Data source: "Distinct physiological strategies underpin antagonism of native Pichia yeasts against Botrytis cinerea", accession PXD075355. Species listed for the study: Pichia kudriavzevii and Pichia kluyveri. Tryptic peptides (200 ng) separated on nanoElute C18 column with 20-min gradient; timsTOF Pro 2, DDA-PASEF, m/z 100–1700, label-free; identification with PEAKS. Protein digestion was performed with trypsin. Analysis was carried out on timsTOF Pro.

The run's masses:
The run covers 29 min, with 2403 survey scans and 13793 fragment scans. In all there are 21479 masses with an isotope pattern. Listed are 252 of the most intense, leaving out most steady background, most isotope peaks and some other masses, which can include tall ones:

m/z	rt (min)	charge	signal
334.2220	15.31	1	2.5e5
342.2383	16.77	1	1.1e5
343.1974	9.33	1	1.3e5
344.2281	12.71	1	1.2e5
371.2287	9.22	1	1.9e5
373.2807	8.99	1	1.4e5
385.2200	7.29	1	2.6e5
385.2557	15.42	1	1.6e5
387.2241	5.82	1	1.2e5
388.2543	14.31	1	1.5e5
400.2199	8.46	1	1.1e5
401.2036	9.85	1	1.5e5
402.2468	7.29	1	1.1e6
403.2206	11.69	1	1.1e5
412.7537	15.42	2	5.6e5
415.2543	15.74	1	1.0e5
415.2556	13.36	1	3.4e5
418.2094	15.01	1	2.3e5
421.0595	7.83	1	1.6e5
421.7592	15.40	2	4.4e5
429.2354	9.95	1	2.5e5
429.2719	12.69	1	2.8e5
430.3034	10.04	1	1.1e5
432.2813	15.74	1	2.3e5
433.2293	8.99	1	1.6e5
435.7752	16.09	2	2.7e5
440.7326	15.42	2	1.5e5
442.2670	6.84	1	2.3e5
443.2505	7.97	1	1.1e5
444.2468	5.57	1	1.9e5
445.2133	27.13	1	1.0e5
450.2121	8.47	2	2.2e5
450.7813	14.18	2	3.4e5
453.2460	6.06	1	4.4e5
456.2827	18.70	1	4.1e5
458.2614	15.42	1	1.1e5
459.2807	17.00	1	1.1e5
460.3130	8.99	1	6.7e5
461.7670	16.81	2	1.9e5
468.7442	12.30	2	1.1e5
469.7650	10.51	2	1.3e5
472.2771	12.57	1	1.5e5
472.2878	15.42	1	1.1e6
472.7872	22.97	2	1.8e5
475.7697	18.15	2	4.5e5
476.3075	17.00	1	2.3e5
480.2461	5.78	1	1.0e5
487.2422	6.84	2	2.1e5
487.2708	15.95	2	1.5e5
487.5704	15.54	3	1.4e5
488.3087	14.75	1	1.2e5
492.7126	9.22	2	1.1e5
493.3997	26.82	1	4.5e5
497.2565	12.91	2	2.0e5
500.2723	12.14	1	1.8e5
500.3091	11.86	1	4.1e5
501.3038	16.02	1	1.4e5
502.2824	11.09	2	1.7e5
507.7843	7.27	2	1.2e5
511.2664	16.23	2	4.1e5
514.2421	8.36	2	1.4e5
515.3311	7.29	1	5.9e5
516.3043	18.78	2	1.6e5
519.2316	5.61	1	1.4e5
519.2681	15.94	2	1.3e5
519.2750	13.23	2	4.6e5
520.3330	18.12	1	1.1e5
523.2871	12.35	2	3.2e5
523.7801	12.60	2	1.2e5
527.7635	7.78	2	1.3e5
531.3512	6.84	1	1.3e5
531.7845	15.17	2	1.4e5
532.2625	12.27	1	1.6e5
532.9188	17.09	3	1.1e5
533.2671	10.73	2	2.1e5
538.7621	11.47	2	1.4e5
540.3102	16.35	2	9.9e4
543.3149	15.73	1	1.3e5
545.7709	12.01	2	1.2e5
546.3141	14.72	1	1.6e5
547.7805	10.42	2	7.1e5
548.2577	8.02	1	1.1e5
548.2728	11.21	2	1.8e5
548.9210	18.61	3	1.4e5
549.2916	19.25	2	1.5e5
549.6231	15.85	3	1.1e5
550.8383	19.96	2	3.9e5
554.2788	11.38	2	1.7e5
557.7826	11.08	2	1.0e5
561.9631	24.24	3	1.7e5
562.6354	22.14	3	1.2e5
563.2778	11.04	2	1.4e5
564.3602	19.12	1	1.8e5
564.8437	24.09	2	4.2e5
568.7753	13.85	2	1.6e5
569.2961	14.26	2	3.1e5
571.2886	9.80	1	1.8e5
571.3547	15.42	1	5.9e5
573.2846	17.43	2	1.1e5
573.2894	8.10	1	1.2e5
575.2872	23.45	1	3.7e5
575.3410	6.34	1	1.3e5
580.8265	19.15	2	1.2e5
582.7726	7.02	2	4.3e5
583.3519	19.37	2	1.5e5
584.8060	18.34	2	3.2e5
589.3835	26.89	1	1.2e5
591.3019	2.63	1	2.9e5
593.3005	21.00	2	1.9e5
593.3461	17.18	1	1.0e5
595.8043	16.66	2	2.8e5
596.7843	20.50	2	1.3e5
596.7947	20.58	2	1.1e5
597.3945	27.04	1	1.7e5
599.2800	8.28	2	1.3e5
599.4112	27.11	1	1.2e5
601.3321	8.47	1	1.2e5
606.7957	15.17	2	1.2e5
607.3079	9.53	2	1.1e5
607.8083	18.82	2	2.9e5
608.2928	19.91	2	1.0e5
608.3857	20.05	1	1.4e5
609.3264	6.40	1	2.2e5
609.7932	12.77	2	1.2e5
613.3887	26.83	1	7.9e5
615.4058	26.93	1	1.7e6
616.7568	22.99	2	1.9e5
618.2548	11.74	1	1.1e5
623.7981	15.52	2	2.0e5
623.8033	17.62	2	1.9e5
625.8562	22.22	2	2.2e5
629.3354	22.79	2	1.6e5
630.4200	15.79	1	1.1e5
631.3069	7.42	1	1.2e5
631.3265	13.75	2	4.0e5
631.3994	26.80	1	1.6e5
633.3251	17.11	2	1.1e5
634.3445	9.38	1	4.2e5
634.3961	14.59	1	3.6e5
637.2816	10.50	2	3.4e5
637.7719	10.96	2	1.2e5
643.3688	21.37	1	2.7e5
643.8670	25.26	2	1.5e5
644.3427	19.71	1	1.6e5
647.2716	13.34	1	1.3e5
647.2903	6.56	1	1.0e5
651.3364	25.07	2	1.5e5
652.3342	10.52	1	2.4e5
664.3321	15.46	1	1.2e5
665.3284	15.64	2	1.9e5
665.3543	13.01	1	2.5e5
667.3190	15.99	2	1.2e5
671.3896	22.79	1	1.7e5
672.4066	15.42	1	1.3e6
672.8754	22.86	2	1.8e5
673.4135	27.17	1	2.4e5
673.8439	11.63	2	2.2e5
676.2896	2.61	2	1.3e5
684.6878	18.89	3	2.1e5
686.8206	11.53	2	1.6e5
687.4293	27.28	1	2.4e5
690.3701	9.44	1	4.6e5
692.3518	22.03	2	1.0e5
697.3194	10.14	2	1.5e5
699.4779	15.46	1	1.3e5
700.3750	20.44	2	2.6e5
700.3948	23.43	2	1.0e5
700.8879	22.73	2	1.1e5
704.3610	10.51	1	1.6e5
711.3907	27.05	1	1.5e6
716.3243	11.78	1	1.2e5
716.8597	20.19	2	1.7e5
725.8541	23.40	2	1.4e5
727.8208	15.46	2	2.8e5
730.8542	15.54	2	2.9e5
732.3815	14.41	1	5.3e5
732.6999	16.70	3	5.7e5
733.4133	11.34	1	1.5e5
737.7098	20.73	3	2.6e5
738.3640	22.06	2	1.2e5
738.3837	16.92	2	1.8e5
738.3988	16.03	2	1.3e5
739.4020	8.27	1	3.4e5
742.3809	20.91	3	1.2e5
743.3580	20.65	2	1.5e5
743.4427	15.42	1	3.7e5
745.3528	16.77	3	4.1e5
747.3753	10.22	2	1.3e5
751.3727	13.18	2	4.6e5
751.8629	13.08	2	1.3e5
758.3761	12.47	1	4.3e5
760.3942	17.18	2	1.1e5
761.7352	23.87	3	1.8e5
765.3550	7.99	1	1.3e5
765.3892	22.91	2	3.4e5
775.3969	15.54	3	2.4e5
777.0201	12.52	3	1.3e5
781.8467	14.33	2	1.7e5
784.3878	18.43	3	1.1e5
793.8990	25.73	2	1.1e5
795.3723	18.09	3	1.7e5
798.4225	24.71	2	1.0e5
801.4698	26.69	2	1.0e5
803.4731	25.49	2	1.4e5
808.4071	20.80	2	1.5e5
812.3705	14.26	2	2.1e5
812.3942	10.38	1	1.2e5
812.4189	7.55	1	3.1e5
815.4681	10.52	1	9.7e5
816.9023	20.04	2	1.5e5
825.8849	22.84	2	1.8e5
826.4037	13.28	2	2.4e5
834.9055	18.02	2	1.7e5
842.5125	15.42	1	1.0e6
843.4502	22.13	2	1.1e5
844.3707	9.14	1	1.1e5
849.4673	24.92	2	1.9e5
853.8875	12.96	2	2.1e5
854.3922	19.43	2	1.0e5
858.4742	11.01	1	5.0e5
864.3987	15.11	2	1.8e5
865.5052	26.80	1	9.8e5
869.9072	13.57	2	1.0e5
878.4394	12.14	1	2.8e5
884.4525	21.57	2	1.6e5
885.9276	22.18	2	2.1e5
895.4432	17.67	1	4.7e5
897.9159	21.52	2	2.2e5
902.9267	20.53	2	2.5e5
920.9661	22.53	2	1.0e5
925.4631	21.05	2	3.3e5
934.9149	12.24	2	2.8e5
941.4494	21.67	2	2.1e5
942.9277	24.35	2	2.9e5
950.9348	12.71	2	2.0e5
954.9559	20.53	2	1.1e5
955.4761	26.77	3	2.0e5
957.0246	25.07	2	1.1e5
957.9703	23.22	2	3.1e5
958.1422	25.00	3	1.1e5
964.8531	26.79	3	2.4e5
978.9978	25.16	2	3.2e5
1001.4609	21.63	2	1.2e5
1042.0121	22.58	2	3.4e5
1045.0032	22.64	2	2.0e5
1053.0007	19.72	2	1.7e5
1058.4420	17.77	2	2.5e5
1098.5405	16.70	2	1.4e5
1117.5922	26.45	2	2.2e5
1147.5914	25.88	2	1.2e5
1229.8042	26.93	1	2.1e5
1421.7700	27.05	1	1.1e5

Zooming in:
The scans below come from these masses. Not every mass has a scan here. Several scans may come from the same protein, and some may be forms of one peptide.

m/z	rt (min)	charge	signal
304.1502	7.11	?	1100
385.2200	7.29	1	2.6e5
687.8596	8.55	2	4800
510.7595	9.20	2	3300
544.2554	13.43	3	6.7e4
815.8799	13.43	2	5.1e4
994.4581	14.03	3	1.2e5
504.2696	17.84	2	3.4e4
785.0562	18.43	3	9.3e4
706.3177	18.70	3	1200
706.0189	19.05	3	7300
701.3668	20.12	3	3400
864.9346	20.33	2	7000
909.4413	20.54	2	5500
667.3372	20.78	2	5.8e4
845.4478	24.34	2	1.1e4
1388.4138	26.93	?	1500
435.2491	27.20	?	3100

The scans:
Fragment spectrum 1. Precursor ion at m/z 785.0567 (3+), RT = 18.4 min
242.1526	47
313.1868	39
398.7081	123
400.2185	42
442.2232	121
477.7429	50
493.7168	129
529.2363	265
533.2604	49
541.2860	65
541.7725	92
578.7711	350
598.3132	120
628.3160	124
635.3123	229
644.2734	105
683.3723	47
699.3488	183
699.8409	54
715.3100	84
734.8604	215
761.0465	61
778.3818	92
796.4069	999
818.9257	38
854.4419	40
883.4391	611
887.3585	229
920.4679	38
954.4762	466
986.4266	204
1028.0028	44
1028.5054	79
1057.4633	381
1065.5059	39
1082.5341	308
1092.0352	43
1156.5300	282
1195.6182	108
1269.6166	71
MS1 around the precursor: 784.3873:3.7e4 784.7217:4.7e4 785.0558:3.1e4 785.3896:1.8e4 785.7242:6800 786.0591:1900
Putative peptide: GVYRYDISQLPSNNPIEDDR picked at isotope +2 - 60%
From: Type 2C protein phosphatase (DAPK24_027090, A0AAV5R3K9), if the peptide is right
Peak identities: {"y10+": 1156.5300, "y10++": 578.7711, "y11+": 1269.6166, "y11++": 635.3123, "y12++": 699.3488, "b8+": 954.4762, "b8++": 477.7429, "b9+": 1082.5341, "b9++": 541.7725, "b10+": 1195.6182, "b10++": 598.3132, "b9-NH3+": 1065.5059, "b9-NH3++": 533.2604, "parent-H2O+++": 778.3818}

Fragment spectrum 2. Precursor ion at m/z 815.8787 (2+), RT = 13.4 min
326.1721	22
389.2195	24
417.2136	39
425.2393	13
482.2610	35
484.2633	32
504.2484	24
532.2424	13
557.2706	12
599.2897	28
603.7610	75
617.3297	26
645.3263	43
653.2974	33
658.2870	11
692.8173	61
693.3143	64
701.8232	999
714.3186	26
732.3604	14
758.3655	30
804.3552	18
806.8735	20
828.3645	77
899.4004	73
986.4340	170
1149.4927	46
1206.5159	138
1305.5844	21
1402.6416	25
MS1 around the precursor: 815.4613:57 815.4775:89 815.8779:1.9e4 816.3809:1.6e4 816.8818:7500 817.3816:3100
Putative peptide: DIPVGYSANDDAHTR - 99%
From: a variant or close relative of 1,3-beta-glucanosyltransferase (JL09_g2313, A0A099P2X9)
Peak identities: {"y4+": 484.2633, "y5+": 599.2897, "y6+": 714.3186, "y7+": 828.3645, "y8+": 899.4004, "y9+": 986.4340, "y10+": 1149.4927, "y11+": 1206.5159, "y11++": 603.7610, "y12+": 1305.5844, "y12++": 653.2974, "y13+": 1402.6416, "y13++": 701.8232, "y14++": 758.3655, "b3+": 326.1721, "b4+": 425.2393, "b5+": 482.2610, "b6+": 645.3263, "b7+": 732.3604, "y13-H2O++": 692.8173, "y13-NH3++": 693.3143, "a6+": 617.3297, "parent-H2O++": 806.8735, "int(PVGY)": 417.2136, "int(PVGYS)": 504.2484}

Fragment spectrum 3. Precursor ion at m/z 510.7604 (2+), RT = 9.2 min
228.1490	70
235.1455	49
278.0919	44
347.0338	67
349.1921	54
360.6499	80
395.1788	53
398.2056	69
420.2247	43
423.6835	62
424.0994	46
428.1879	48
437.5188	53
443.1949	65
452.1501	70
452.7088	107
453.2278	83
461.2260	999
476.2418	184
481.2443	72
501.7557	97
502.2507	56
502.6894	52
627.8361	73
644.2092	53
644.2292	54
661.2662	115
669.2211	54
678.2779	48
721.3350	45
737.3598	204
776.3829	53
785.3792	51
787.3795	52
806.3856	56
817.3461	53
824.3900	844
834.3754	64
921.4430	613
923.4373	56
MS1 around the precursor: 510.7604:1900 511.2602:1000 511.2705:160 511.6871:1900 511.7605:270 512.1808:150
Putative peptide: VPSNFQNSK - 99%
From: Dystroglycan-type cadherin-like domain-containing protein (C5L36_0D00450, A0A2U9R889)
Peak identities: {"y4+": 476.2418, "y6+": 737.3598, "y7+": 824.3900, "y8+": 921.4430, "y8++": 461.2260, "b4+": 398.2056, "b7+": 787.3795, "y7-H2O+": 806.3856, "y8-NH3++": 452.7088, "parent-H2O++": 501.7557, "parent-NH3++": 502.2507}

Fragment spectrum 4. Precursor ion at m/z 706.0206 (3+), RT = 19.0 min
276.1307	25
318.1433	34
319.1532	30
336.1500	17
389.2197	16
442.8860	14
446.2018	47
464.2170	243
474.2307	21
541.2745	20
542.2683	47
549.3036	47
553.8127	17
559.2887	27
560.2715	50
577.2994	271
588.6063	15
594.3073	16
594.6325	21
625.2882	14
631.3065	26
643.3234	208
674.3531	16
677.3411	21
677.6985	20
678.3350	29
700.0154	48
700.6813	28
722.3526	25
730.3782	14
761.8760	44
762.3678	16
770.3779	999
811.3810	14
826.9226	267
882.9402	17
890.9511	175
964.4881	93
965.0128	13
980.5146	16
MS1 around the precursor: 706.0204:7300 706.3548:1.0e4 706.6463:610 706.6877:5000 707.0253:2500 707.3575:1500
Putative peptide: STFQIPSSSSNHIVTYYGK - 99%
From: Dystroglycan-type cadherin-like domain-containing protein (C5L36_0D00450, A0A2U9R889)
Peak identities: {"y5+": 631.3065, "y6+": 730.3782, "y8+": 980.5146, "y12++": 678.3350, "y14++": 770.3779, "y15++": 826.9226, "y16++": 890.9511, "y17++": 964.4881, "y17+++": 643.3234, "b3+": 336.1500, "b4+": 464.2170, "b5+": 577.2994, "b6+": 674.3531, "y14-NH3++": 761.8760, "b3-H2O+": 318.1433, "b4-H2O+": 446.2018, "b5-H2O+": 559.2887, "b5-NH3+": 560.2715, "a5+": 549.3036, "parent-H2O+++": 700.0154, "int(FQI)": 389.2197}

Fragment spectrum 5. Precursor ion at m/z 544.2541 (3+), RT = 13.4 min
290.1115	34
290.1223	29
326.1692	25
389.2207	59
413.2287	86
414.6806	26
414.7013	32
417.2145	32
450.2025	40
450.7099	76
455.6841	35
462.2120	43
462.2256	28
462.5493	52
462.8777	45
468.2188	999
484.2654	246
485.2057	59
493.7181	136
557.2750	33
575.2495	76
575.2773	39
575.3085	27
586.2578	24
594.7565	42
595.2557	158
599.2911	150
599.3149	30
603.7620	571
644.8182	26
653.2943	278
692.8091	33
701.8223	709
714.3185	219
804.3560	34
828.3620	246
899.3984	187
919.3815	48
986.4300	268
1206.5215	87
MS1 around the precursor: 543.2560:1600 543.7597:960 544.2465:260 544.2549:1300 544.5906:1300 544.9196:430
Same neutral mass as scan 2, in a different charge state and at about the same time. Recurring here: scan 2's y6+, y7+, y8+, y9+, y11+, y11++, y12++ and y13++.
Putative peptide: DIPVGYSANDDAHTR - 99%
From: a variant or close relative of 1,3-beta-glucanosyltransferase (JL09_g2313, A0A099P2X9)
Peak identities: {"y3+": 413.2287, "y4+": 484.2654, "y5+": 599.2911, "y6+": 714.3185, "y7+": 828.3620, "y7++": 414.6806, "y8+": 899.3984, "y8++": 450.2025, "y9+": 986.4300, "y9++": 493.7181, "y10++": 575.2495, "y11+": 1206.5215, "y11++": 603.7620, "y12++": 653.2943, "y13++": 701.8223, "y13+++": 468.2188, "b3+": 326.1692, "y9-NH3++": 485.2057, "y11-H2O++": 594.7565, "int(PVGY)": 417.2145}

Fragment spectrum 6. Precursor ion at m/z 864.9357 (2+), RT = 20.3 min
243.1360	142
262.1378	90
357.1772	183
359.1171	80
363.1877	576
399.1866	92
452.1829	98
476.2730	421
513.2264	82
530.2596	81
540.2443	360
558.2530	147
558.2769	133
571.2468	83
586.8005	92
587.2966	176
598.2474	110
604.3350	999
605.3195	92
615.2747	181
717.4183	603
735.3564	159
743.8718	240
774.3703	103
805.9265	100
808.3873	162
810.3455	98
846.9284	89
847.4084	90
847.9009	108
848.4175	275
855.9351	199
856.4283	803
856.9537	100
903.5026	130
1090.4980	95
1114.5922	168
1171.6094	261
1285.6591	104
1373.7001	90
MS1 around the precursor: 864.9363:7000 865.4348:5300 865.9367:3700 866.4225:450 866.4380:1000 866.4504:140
Putative peptide: IENSNGPNWIQITDK - 99%
From: Dystroglycan-type cadherin-like domain-containing protein (C5L36_0D00450, A0A2U9R889)
Peak identities: {"y2+": 262.1378, "y3+": 363.1877, "y4+": 476.2730, "y5+": 604.3350, "y6+": 717.4183, "y7+": 903.5026, "y9+": 1114.5922, "y10+": 1171.6094, "y11+": 1285.6591, "y13++": 743.8718, "y14++": 808.3873, "b2+": 243.1360, "b3+": 357.1772, "b5+": 558.2530, "b6+": 615.2747, "y5-NH3+": 587.2966, "y13-NH3++": 735.3564, "b5-H2O+": 540.2443, "b6-NH3+": 598.2474, "a5+": 530.2596, "parent-H2O++": 855.9351, "parent-NH3++": 856.4283}

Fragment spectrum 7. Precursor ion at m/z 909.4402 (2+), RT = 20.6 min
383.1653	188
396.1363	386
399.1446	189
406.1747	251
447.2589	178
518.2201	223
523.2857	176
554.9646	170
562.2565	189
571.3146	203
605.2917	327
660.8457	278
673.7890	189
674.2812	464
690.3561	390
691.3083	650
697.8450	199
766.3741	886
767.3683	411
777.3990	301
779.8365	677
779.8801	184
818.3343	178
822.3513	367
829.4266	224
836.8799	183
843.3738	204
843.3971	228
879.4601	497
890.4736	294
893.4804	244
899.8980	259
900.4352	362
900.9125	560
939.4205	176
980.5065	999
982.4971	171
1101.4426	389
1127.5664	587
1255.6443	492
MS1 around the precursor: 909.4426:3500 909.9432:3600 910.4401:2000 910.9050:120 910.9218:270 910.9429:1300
Putative peptide: VGENYQFTINEQTFK - 90%
From: Dystroglycan-type cadherin-like domain-containing protein (C5L36_0D00450, A0A2U9R889)
Peak identities: {"y4+": 523.2857, "y6+": 766.3741, "y7+": 879.4601, "y8+": 980.5065, "y9+": 1127.5664, "y10+": 1255.6443, "b6+": 691.3083, "b8+": 939.4205, "b6-NH3+": 674.2812, "parent-H2O++": 900.4352, "parent-NH3++": 900.9125, "int(NYQ)": 406.1747}

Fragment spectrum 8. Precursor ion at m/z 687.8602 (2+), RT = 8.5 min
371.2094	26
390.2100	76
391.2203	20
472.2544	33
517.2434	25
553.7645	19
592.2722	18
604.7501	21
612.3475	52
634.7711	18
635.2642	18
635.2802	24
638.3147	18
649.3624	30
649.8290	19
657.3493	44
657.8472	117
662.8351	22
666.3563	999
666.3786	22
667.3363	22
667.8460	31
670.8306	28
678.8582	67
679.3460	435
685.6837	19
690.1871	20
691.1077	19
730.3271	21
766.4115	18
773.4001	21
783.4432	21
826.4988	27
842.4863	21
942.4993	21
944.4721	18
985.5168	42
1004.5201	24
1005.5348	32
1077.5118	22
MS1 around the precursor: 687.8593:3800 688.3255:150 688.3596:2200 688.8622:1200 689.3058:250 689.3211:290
Putative peptide: no reliable match

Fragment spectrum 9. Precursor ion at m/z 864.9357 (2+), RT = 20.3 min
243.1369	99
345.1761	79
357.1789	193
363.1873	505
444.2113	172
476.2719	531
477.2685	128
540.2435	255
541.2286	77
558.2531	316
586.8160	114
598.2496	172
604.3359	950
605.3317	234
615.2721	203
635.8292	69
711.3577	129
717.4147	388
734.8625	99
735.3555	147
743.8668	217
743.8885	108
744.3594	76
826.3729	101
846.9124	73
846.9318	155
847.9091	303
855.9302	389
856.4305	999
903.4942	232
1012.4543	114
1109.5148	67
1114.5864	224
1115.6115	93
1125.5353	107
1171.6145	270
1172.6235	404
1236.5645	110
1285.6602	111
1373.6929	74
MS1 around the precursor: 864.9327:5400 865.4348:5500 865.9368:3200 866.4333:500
Same precursor as scan 6 and at about the same time. Recurring here: scan 6's y4+, y5+, y6+, y7+, y9+, y10+, y11+ and y13++.
Putative peptide: IENSNGPNWIQITDK - 99%
From: Dystroglycan-type cadherin-like domain-containing protein (C5L36_0D00450, A0A2U9R889)
Peak identities: {"y3+": 363.1873, "y4+": 476.2719, "y5+": 604.3359, "y6+": 717.4147, "y7+": 903.4942, "y9+": 1114.5864, "y10+": 1171.6145, "y11+": 1285.6602, "y13++": 743.8668, "b2+": 243.1369, "b3+": 357.1789, "b4+": 444.2113, "b5+": 558.2531, "b6+": 615.2721, "b8+": 826.3729, "b9+": 1012.4543, "b10+": 1125.5353, "y3-H2O+": 345.1761, "y13-H2O++": 734.8625, "y13-NH3++": 735.3555, "b5-H2O+": 540.2435, "b5-NH3+": 541.2286, "b6-NH3+": 598.2496, "b11-NH3+": 1236.5645, "parent-H2O++": 855.9302, "parent-NH3++": 856.4305}

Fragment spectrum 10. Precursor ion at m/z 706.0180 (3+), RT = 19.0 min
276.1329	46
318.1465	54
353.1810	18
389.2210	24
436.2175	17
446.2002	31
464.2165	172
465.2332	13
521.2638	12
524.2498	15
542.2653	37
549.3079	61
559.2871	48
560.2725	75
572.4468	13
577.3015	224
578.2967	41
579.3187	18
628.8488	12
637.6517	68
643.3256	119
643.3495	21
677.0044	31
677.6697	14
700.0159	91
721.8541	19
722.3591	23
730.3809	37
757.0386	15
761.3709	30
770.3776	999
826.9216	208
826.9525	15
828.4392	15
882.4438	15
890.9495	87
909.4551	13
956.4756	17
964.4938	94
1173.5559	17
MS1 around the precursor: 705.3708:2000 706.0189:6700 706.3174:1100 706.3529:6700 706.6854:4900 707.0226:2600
Same precursor as scan 4 and at about the same time. Shared peaks include scan 4's b4+, b5+, y6+, y14++, y15++, y16++, y17++ and y17+++.
Putative peptide: STFQIPSSSSNHIVTYYGK - 90%
From: Dystroglycan-type cadherin-like domain-containing protein (C5L36_0D00450, A0A2U9R889)
Peak identities: {"y6+": 730.3809, "y13++": 721.8541, "y14++": 770.3776, "y15++": 826.9216, "y16++": 890.9495, "y17++": 964.4938, "y17+++": 643.3256, "y18+++": 677.0044, "b4+": 464.2165, "b5+": 577.3015, "y14-H2O++": 761.3709, "y16-NH3++": 882.4438, "b3-H2O+": 318.1465, "b5-H2O+": 559.2871, "b5-NH3+": 560.2725, "a5+": 549.3079, "parent-H2O+++": 700.0159, "int(FQI)": 389.2210, "y13++ isotope": 722.3591}

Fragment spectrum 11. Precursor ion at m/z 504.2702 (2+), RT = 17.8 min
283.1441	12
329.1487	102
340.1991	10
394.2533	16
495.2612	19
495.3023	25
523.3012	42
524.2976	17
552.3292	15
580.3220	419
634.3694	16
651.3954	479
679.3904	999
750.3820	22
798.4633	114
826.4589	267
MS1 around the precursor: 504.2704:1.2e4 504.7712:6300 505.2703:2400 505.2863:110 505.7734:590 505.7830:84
Putative peptide: no peptide assigned

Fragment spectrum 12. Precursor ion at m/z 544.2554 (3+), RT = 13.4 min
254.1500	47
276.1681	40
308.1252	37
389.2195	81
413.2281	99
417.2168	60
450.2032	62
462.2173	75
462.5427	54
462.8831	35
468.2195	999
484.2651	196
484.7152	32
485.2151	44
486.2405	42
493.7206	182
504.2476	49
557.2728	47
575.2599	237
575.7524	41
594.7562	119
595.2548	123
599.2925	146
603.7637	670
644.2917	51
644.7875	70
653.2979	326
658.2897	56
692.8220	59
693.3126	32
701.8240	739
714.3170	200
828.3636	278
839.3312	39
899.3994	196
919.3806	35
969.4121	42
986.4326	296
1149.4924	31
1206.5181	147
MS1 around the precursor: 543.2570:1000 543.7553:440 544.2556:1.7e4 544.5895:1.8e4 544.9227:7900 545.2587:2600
Same neutral mass as scan 2, in a different charge state and at about the same time. The peaks in common include that scan's y7+, y8+, y9+, y10+, y11+, y11++, y12++ and y13++.
Putative peptide: DIPVGYSANDDAHTR - 99%
From: a variant or close relative of 1,3-beta-glucanosyltransferase (JL09_g2313, A0A099P2X9)
Peak identities: {"y2+": 276.1681, "y3+": 413.2281, "y4+": 484.2651, "y5+": 599.2925, "y6+": 714.3170, "y7+": 828.3636, "y8+": 899.3994, "y8++": 450.2032, "y9+": 986.4326, "y9++": 493.7206, "y10+": 1149.4924, "y11+": 1206.5181, "y11++": 603.7637, "y12++": 653.2979, "y13++": 701.8240, "y13+++": 468.2195, "y9-NH3+": 969.4121, "y9-H2O++": 484.7152, "y11-H2O++": 594.7562, "y11-NH3++": 595.2548, "y12-H2O++": 644.2917, "y12-NH3++": 644.7875, "y13-H2O++": 692.8220, "y13-NH3++": 693.3126, "int(PVG)": 254.1500, "int(GYS)": 308.1252, "int(PVGY)": 417.2168, "int(PVGYS)": 504.2476}

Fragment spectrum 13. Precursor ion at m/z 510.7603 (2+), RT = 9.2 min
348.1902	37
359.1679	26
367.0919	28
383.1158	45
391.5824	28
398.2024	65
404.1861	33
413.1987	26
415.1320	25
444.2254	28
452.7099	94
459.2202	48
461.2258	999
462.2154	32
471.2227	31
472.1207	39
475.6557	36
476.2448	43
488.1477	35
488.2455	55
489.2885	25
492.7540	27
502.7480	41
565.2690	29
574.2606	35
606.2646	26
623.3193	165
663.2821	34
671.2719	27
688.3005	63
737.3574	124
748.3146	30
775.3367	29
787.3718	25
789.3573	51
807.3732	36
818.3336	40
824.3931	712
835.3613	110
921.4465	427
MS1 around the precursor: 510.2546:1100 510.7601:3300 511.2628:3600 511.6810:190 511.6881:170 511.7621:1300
Same precursor as scan 3 and at about the same time. The peaks in common include that scan's b4+, b7+, y4+, y6+, y7+, y8+ and y8++.
Putative peptide: VPSNFQNSK - 99%
From: Dystroglycan-type cadherin-like domain-containing protein (C5L36_0D00450, A0A2U9R889)
Peak identities: {"y3+": 348.1902, "y4+": 476.2448, "y5+": 623.3193, "y6+": 737.3574, "y7+": 824.3931, "y8+": 921.4465, "y8++": 461.2258, "b4+": 398.2024, "b7+": 787.3718, "y4-NH3+": 459.2202, "y7-NH3+": 807.3732, "y7-NH3++": 404.1861, "y8-NH3++": 452.7099, "int(PSNFQ)": 574.2606}

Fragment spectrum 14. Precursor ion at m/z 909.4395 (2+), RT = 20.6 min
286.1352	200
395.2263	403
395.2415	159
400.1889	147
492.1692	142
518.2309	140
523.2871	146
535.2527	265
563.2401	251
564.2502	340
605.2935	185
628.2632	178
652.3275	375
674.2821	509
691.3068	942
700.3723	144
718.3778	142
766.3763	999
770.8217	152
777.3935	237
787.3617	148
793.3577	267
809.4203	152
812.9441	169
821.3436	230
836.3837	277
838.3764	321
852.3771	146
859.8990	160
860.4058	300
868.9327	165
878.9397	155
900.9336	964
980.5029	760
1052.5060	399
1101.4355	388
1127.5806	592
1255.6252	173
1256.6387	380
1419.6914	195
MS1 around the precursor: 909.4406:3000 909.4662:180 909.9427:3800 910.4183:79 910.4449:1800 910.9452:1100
Same precursor as scan 7 and at about the same time. Recurring here: scan 7's b6+, y4+, y6+, y8+, y9+ and y10+.
Putative peptide: VGENYQFTINEQTFK - 99%
From: Dystroglycan-type cadherin-like domain-containing protein (C5L36_0D00450, A0A2U9R889)
Peak identities: {"y3+": 395.2263, "y4+": 523.2871, "y5+": 652.3275, "y6+": 766.3763, "y8+": 980.5029, "y9+": 1127.5806, "y10+": 1255.6252, "y14++": 859.8990, "b3+": 286.1352, "b4+": 400.1889, "b5+": 563.2401, "b6+": 691.3068, "b7+": 838.3764, "b9+": 1052.5060, "b6-NH3+": 674.2821, "b7-NH3+": 821.3436, "a5+": 535.2527, "parent-NH3++": 900.9336, "y14++ isotope": 860.4058}

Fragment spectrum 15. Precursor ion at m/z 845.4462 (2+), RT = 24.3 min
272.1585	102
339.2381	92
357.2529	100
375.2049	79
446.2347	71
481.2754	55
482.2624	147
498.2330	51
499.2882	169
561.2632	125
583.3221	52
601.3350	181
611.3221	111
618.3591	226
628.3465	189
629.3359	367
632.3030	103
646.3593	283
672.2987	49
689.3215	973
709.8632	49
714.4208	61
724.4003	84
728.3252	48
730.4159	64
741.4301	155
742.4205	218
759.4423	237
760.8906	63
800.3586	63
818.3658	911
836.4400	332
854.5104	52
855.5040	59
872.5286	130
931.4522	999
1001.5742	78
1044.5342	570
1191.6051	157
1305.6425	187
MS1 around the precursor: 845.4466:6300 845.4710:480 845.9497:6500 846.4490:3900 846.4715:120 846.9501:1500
Putative peptide: LGTINFILEGADNQGK - 99%
From: Dystroglycan-type cadherin-like domain-containing protein (C5L36_0D00450, A0A2U9R889)
Peak identities: {"y4+": 446.2347, "y5+": 561.2632, "y6+": 632.3030, "y7+": 689.3215, "y8+": 818.3658, "y9+": 931.4522, "y10+": 1044.5342, "y11+": 1191.6051, "y12+": 1305.6425, "y13++": 709.8632, "b3+": 272.1585, "b5+": 499.2882, "b6+": 646.3593, "b7+": 759.4423, "b8+": 872.5286, "b9+": 1001.5742, "y7-NH3+": 672.2987, "y8-H2O+": 800.3586, "b5-H2O+": 481.2754, "b5-NH3+": 482.2624, "b6-H2O+": 628.3465, "b6-NH3+": 629.3359, "b7-H2O+": 741.4301, "b7-NH3+": 742.4205, "b8-H2O+": 854.5104, "b8-NH3+": 855.5040, "a6+": 618.3591, "parent-H2O++": 836.4400, "int(INF)": 375.2049}

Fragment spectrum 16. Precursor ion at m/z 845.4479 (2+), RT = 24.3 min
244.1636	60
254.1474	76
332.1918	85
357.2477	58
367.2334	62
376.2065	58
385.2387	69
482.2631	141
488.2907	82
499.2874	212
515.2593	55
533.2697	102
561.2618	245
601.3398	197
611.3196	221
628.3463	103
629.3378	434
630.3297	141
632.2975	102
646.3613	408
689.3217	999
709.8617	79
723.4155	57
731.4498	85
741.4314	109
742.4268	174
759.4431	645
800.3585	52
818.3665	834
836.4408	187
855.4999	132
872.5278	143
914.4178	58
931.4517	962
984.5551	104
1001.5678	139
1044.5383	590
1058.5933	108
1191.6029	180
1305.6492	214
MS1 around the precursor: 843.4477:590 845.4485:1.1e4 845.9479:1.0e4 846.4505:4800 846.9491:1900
The same precursor as scan 15 and at about the same time. Recurring here: scan 15's y6+, y7+, y8+, y9+, y10+, y11+, y12+ and y13++.
Putative peptide: LGTINFILEGADNQGK - 99%
From: Dystroglycan-type cadherin-like domain-containing protein (C5L36_0D00450, A0A2U9R889)
Peak identities: {"y3+": 332.1918, "y5+": 561.2618, "y6+": 632.2975, "y7+": 689.3217, "y8+": 818.3665, "y9+": 931.4517, "y10+": 1044.5383, "y11+": 1191.6029, "y12+": 1305.6492, "y13++": 709.8617, "b4+": 385.2387, "b5+": 499.2874, "b6+": 646.3613, "b7+": 759.4431, "b8+": 872.5278, "b9+": 1001.5678, "b10+": 1058.5933, "y8-H2O+": 800.3585, "y9-NH3+": 914.4178, "b3-H2O+": 254.1474, "b4-H2O+": 367.2334, "b5-NH3+": 482.2631, "b6-H2O+": 628.3463, "b6-NH3+": 629.3378, "b7-H2O+": 741.4314, "b7-NH3+": 742.4268, "b8-NH3+": 855.4999, "b9-NH3+": 984.5551, "a3+": 244.1636, "a4+": 357.2477, "a7+": 731.4498, "parent-H2O++": 836.4408, "int(INFI)": 488.2907}

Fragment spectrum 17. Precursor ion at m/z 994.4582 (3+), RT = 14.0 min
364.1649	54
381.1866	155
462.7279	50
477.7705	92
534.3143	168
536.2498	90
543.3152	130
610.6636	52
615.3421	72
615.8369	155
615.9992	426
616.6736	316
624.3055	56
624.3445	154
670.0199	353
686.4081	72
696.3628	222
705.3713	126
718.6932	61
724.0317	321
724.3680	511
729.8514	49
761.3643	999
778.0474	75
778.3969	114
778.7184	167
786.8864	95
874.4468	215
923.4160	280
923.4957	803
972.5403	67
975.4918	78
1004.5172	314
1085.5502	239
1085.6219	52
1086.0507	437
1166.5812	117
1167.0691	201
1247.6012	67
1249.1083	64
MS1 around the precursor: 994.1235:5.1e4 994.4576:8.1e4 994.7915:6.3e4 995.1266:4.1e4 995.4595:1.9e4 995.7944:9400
Putative peptide: unknown

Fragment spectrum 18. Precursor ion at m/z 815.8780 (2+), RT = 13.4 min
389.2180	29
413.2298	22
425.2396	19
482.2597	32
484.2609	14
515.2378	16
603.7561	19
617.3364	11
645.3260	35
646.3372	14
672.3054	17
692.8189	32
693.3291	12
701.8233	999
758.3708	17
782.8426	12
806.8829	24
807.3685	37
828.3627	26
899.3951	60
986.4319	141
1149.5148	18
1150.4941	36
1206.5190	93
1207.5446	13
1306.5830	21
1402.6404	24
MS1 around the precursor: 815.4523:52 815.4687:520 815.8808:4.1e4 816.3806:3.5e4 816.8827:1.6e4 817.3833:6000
Same neutral mass as scan 5, at another charge and at about the same time. Shared peaks include scan 5's y3+, y4+, y7+, y8+, y9+, y11+, y11++ and y13++.
Putative peptide: DIPVGYSANDDAHTR - 99%
From: a variant or close relative of 1,3-beta-glucanosyltransferase (JL09_g2313, A0A099P2X9)
Peak identities: {"y3+": 413.2298, "y4+": 484.2609, "y7+": 828.3627, "y8+": 899.3951, "y9+": 986.4319, "y10+": 1149.5148, "y11+": 1206.5190, "y11++": 603.7561, "y13+": 1402.6404, "y13++": 701.8233, "y14++": 758.3708, "b4+": 425.2396, "b5+": 482.2597, "b6+": 645.3260, "y13-H2O++": 692.8189, "parent-H2O++": 806.8829, "parent-NH3++": 807.3685}

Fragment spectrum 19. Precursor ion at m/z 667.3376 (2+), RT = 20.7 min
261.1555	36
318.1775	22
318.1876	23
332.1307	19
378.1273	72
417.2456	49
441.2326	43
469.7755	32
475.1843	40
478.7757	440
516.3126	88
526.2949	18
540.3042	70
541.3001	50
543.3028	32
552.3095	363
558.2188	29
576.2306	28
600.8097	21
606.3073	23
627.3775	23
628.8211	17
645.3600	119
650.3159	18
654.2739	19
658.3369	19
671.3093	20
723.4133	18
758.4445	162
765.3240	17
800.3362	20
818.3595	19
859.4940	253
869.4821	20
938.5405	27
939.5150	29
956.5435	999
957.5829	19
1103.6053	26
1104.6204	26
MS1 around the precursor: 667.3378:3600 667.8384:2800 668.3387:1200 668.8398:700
Putative peptide: DDFPTIEVVGNK - 99%
From: a variant or close relative of 1,3-beta-glucanosyltransferase (JL09_g2313, A0A099P2X9)
Peak identities: {"y2+": 261.1555, "y3+": 318.1775, "y4+": 417.2456, "y5+": 516.3126, "y6+": 645.3600, "y7+": 758.4445, "y8+": 859.4940, "y9+": 956.5435, "y9++": 478.7757, "y10+": 1103.6053, "y10++": 552.3095, "b3+": 378.1273, "b4+": 475.1843, "b5+": 576.2306, "b7+": 818.3595, "y9-H2O+": 938.5405, "y9-NH3+": 939.5150, "y9-H2O++": 469.7755, "y10-H2O++": 543.3028, "y11-H2O++": 600.8097, "b5-H2O+": 558.2188, "b6-H2O+": 671.3093, "parent-H2O++": 658.3369, "int(PTIE)": 441.2326, "int(PTIEV)": 540.3042}

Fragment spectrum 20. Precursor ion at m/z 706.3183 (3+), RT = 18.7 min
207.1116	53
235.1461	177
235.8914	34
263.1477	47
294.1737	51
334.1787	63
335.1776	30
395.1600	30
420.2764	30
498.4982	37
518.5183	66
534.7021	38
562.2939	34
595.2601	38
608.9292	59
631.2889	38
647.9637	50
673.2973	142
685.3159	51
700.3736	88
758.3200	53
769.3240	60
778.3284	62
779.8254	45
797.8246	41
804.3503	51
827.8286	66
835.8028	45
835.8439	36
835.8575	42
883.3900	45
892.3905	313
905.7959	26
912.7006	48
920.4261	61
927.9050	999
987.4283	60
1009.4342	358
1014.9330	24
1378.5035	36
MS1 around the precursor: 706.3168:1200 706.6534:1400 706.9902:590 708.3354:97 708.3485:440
Putative peptide: VYALDTESNHDAC(cam)M(ox)SLFK - 90%
From: 1,3-beta-glucanosyltransferase (JL09_g2313, A0A099P2X9)
Peak identities: {"y8+": 987.4283, "y13++": 778.3284, "y14++": 835.8439, "y15++": 892.3905, "y15+++": 595.2601, "y16++": 927.9050, "y17++": 1009.4342, "y17+++": 673.2973, "b3+": 334.1787, "b5+": 562.2939, "y13-H2O++": 769.3240, "y15-H2O++": 883.3900, "a2+": 235.1461}

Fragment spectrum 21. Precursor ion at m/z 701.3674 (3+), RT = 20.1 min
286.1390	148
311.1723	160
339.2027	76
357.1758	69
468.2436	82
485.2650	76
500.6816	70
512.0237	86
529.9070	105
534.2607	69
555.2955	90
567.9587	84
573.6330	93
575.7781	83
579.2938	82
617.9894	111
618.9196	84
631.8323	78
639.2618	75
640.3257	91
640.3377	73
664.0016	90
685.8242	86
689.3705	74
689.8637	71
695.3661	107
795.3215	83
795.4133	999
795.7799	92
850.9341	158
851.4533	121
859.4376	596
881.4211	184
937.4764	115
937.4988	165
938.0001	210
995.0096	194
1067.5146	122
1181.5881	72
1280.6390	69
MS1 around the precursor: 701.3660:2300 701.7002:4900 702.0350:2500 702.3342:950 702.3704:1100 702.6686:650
Putative peptide: LDGVQPNVVLWSHNNPANK - 99%
From: Flo11 domain-containing protein (CAS74_000609, A0A1Z8JUF9)
Peak identities: {"y8+": 881.4211, "y9+": 1067.5146, "y9++": 534.2607, "y11++": 640.3257, "y12++": 689.8637, "y14++": 795.4133, "y15++": 859.4376, "y17++": 937.4764, "y18++": 995.0096, "b3+": 286.1390, "y15-NH3++": 850.9341, "parent-H2O+++": 695.3661, "int(PNV)": 311.1723}

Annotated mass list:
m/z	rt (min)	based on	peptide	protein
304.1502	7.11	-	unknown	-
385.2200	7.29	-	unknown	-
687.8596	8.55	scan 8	unknown	-
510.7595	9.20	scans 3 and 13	VPSNFQNSK	Dystroglycan-type cadherin-like domain-containing protein (A0A2U9R889)
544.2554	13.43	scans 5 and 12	DIPVGYSANDDAHTR	a variant or close relative of 1,3-beta-glucanosyltransferase (A0A099P2X9)
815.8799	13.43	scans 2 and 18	DIPVGYSANDDAHTR	a variant or close relative of 1,3-beta-glucanosyltransferase (A0A099P2X9)
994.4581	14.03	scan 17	unknown	-
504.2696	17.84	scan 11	unknown	-
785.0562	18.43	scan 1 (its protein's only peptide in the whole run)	GVYRYDISQLPSNNPIEDDR picked at isotope +2 (uncertain)	Type 2C protein phosphatase (A0AAV5R3K9), if the peptide is right (rests on one peptide)
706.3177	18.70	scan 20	VYALDTESNHDAC(cam)M(ox)SLFK	1,3-beta-glucanosyltransferase (A0A099P2X9)
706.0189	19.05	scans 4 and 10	STFQIPSSSSNHIVTYYGK	Dystroglycan-type cadherin-like domain-containing protein (A0A2U9R889)
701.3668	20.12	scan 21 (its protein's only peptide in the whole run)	LDGVQPNVVLWSHNNPANK	Flo11 domain-containing protein (A0A1Z8JUF9) (rests on one peptide)
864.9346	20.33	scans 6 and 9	IENSNGPNWIQITDK	Dystroglycan-type cadherin-like domain-containing protein (A0A2U9R889)
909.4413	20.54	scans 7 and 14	VGENYQFTINEQTFK	Dystroglycan-type cadherin-like domain-containing protein (A0A2U9R889)
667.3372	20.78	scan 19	DDFPTIEVVGNK	a variant or close relative of 1,3-beta-glucanosyltransferase (A0A099P2X9)
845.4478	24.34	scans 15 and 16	LGTINFILEGADNQGK	Dystroglycan-type cadherin-like domain-containing protein (A0A2U9R889)
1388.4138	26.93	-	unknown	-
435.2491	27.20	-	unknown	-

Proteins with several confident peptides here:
- Scans 2, 5, 12, 18, 19 and 20: 3 peptides of 1,3-beta-glucanosyltransferase (JL09_g2313, A0A099P2X9) or of its close relatives.
- Scans 3, 4, 6, 7, 9, 10, 13, 14, 15 and 16: 5 peptides of Dystroglycan-type cadherin-like domain-containing protein (C5L36_0D00450, A0A2U9R889). These scans cover residues 35-49, 86-101, 155-173, 280-294 and 391-399 of its 788 residues.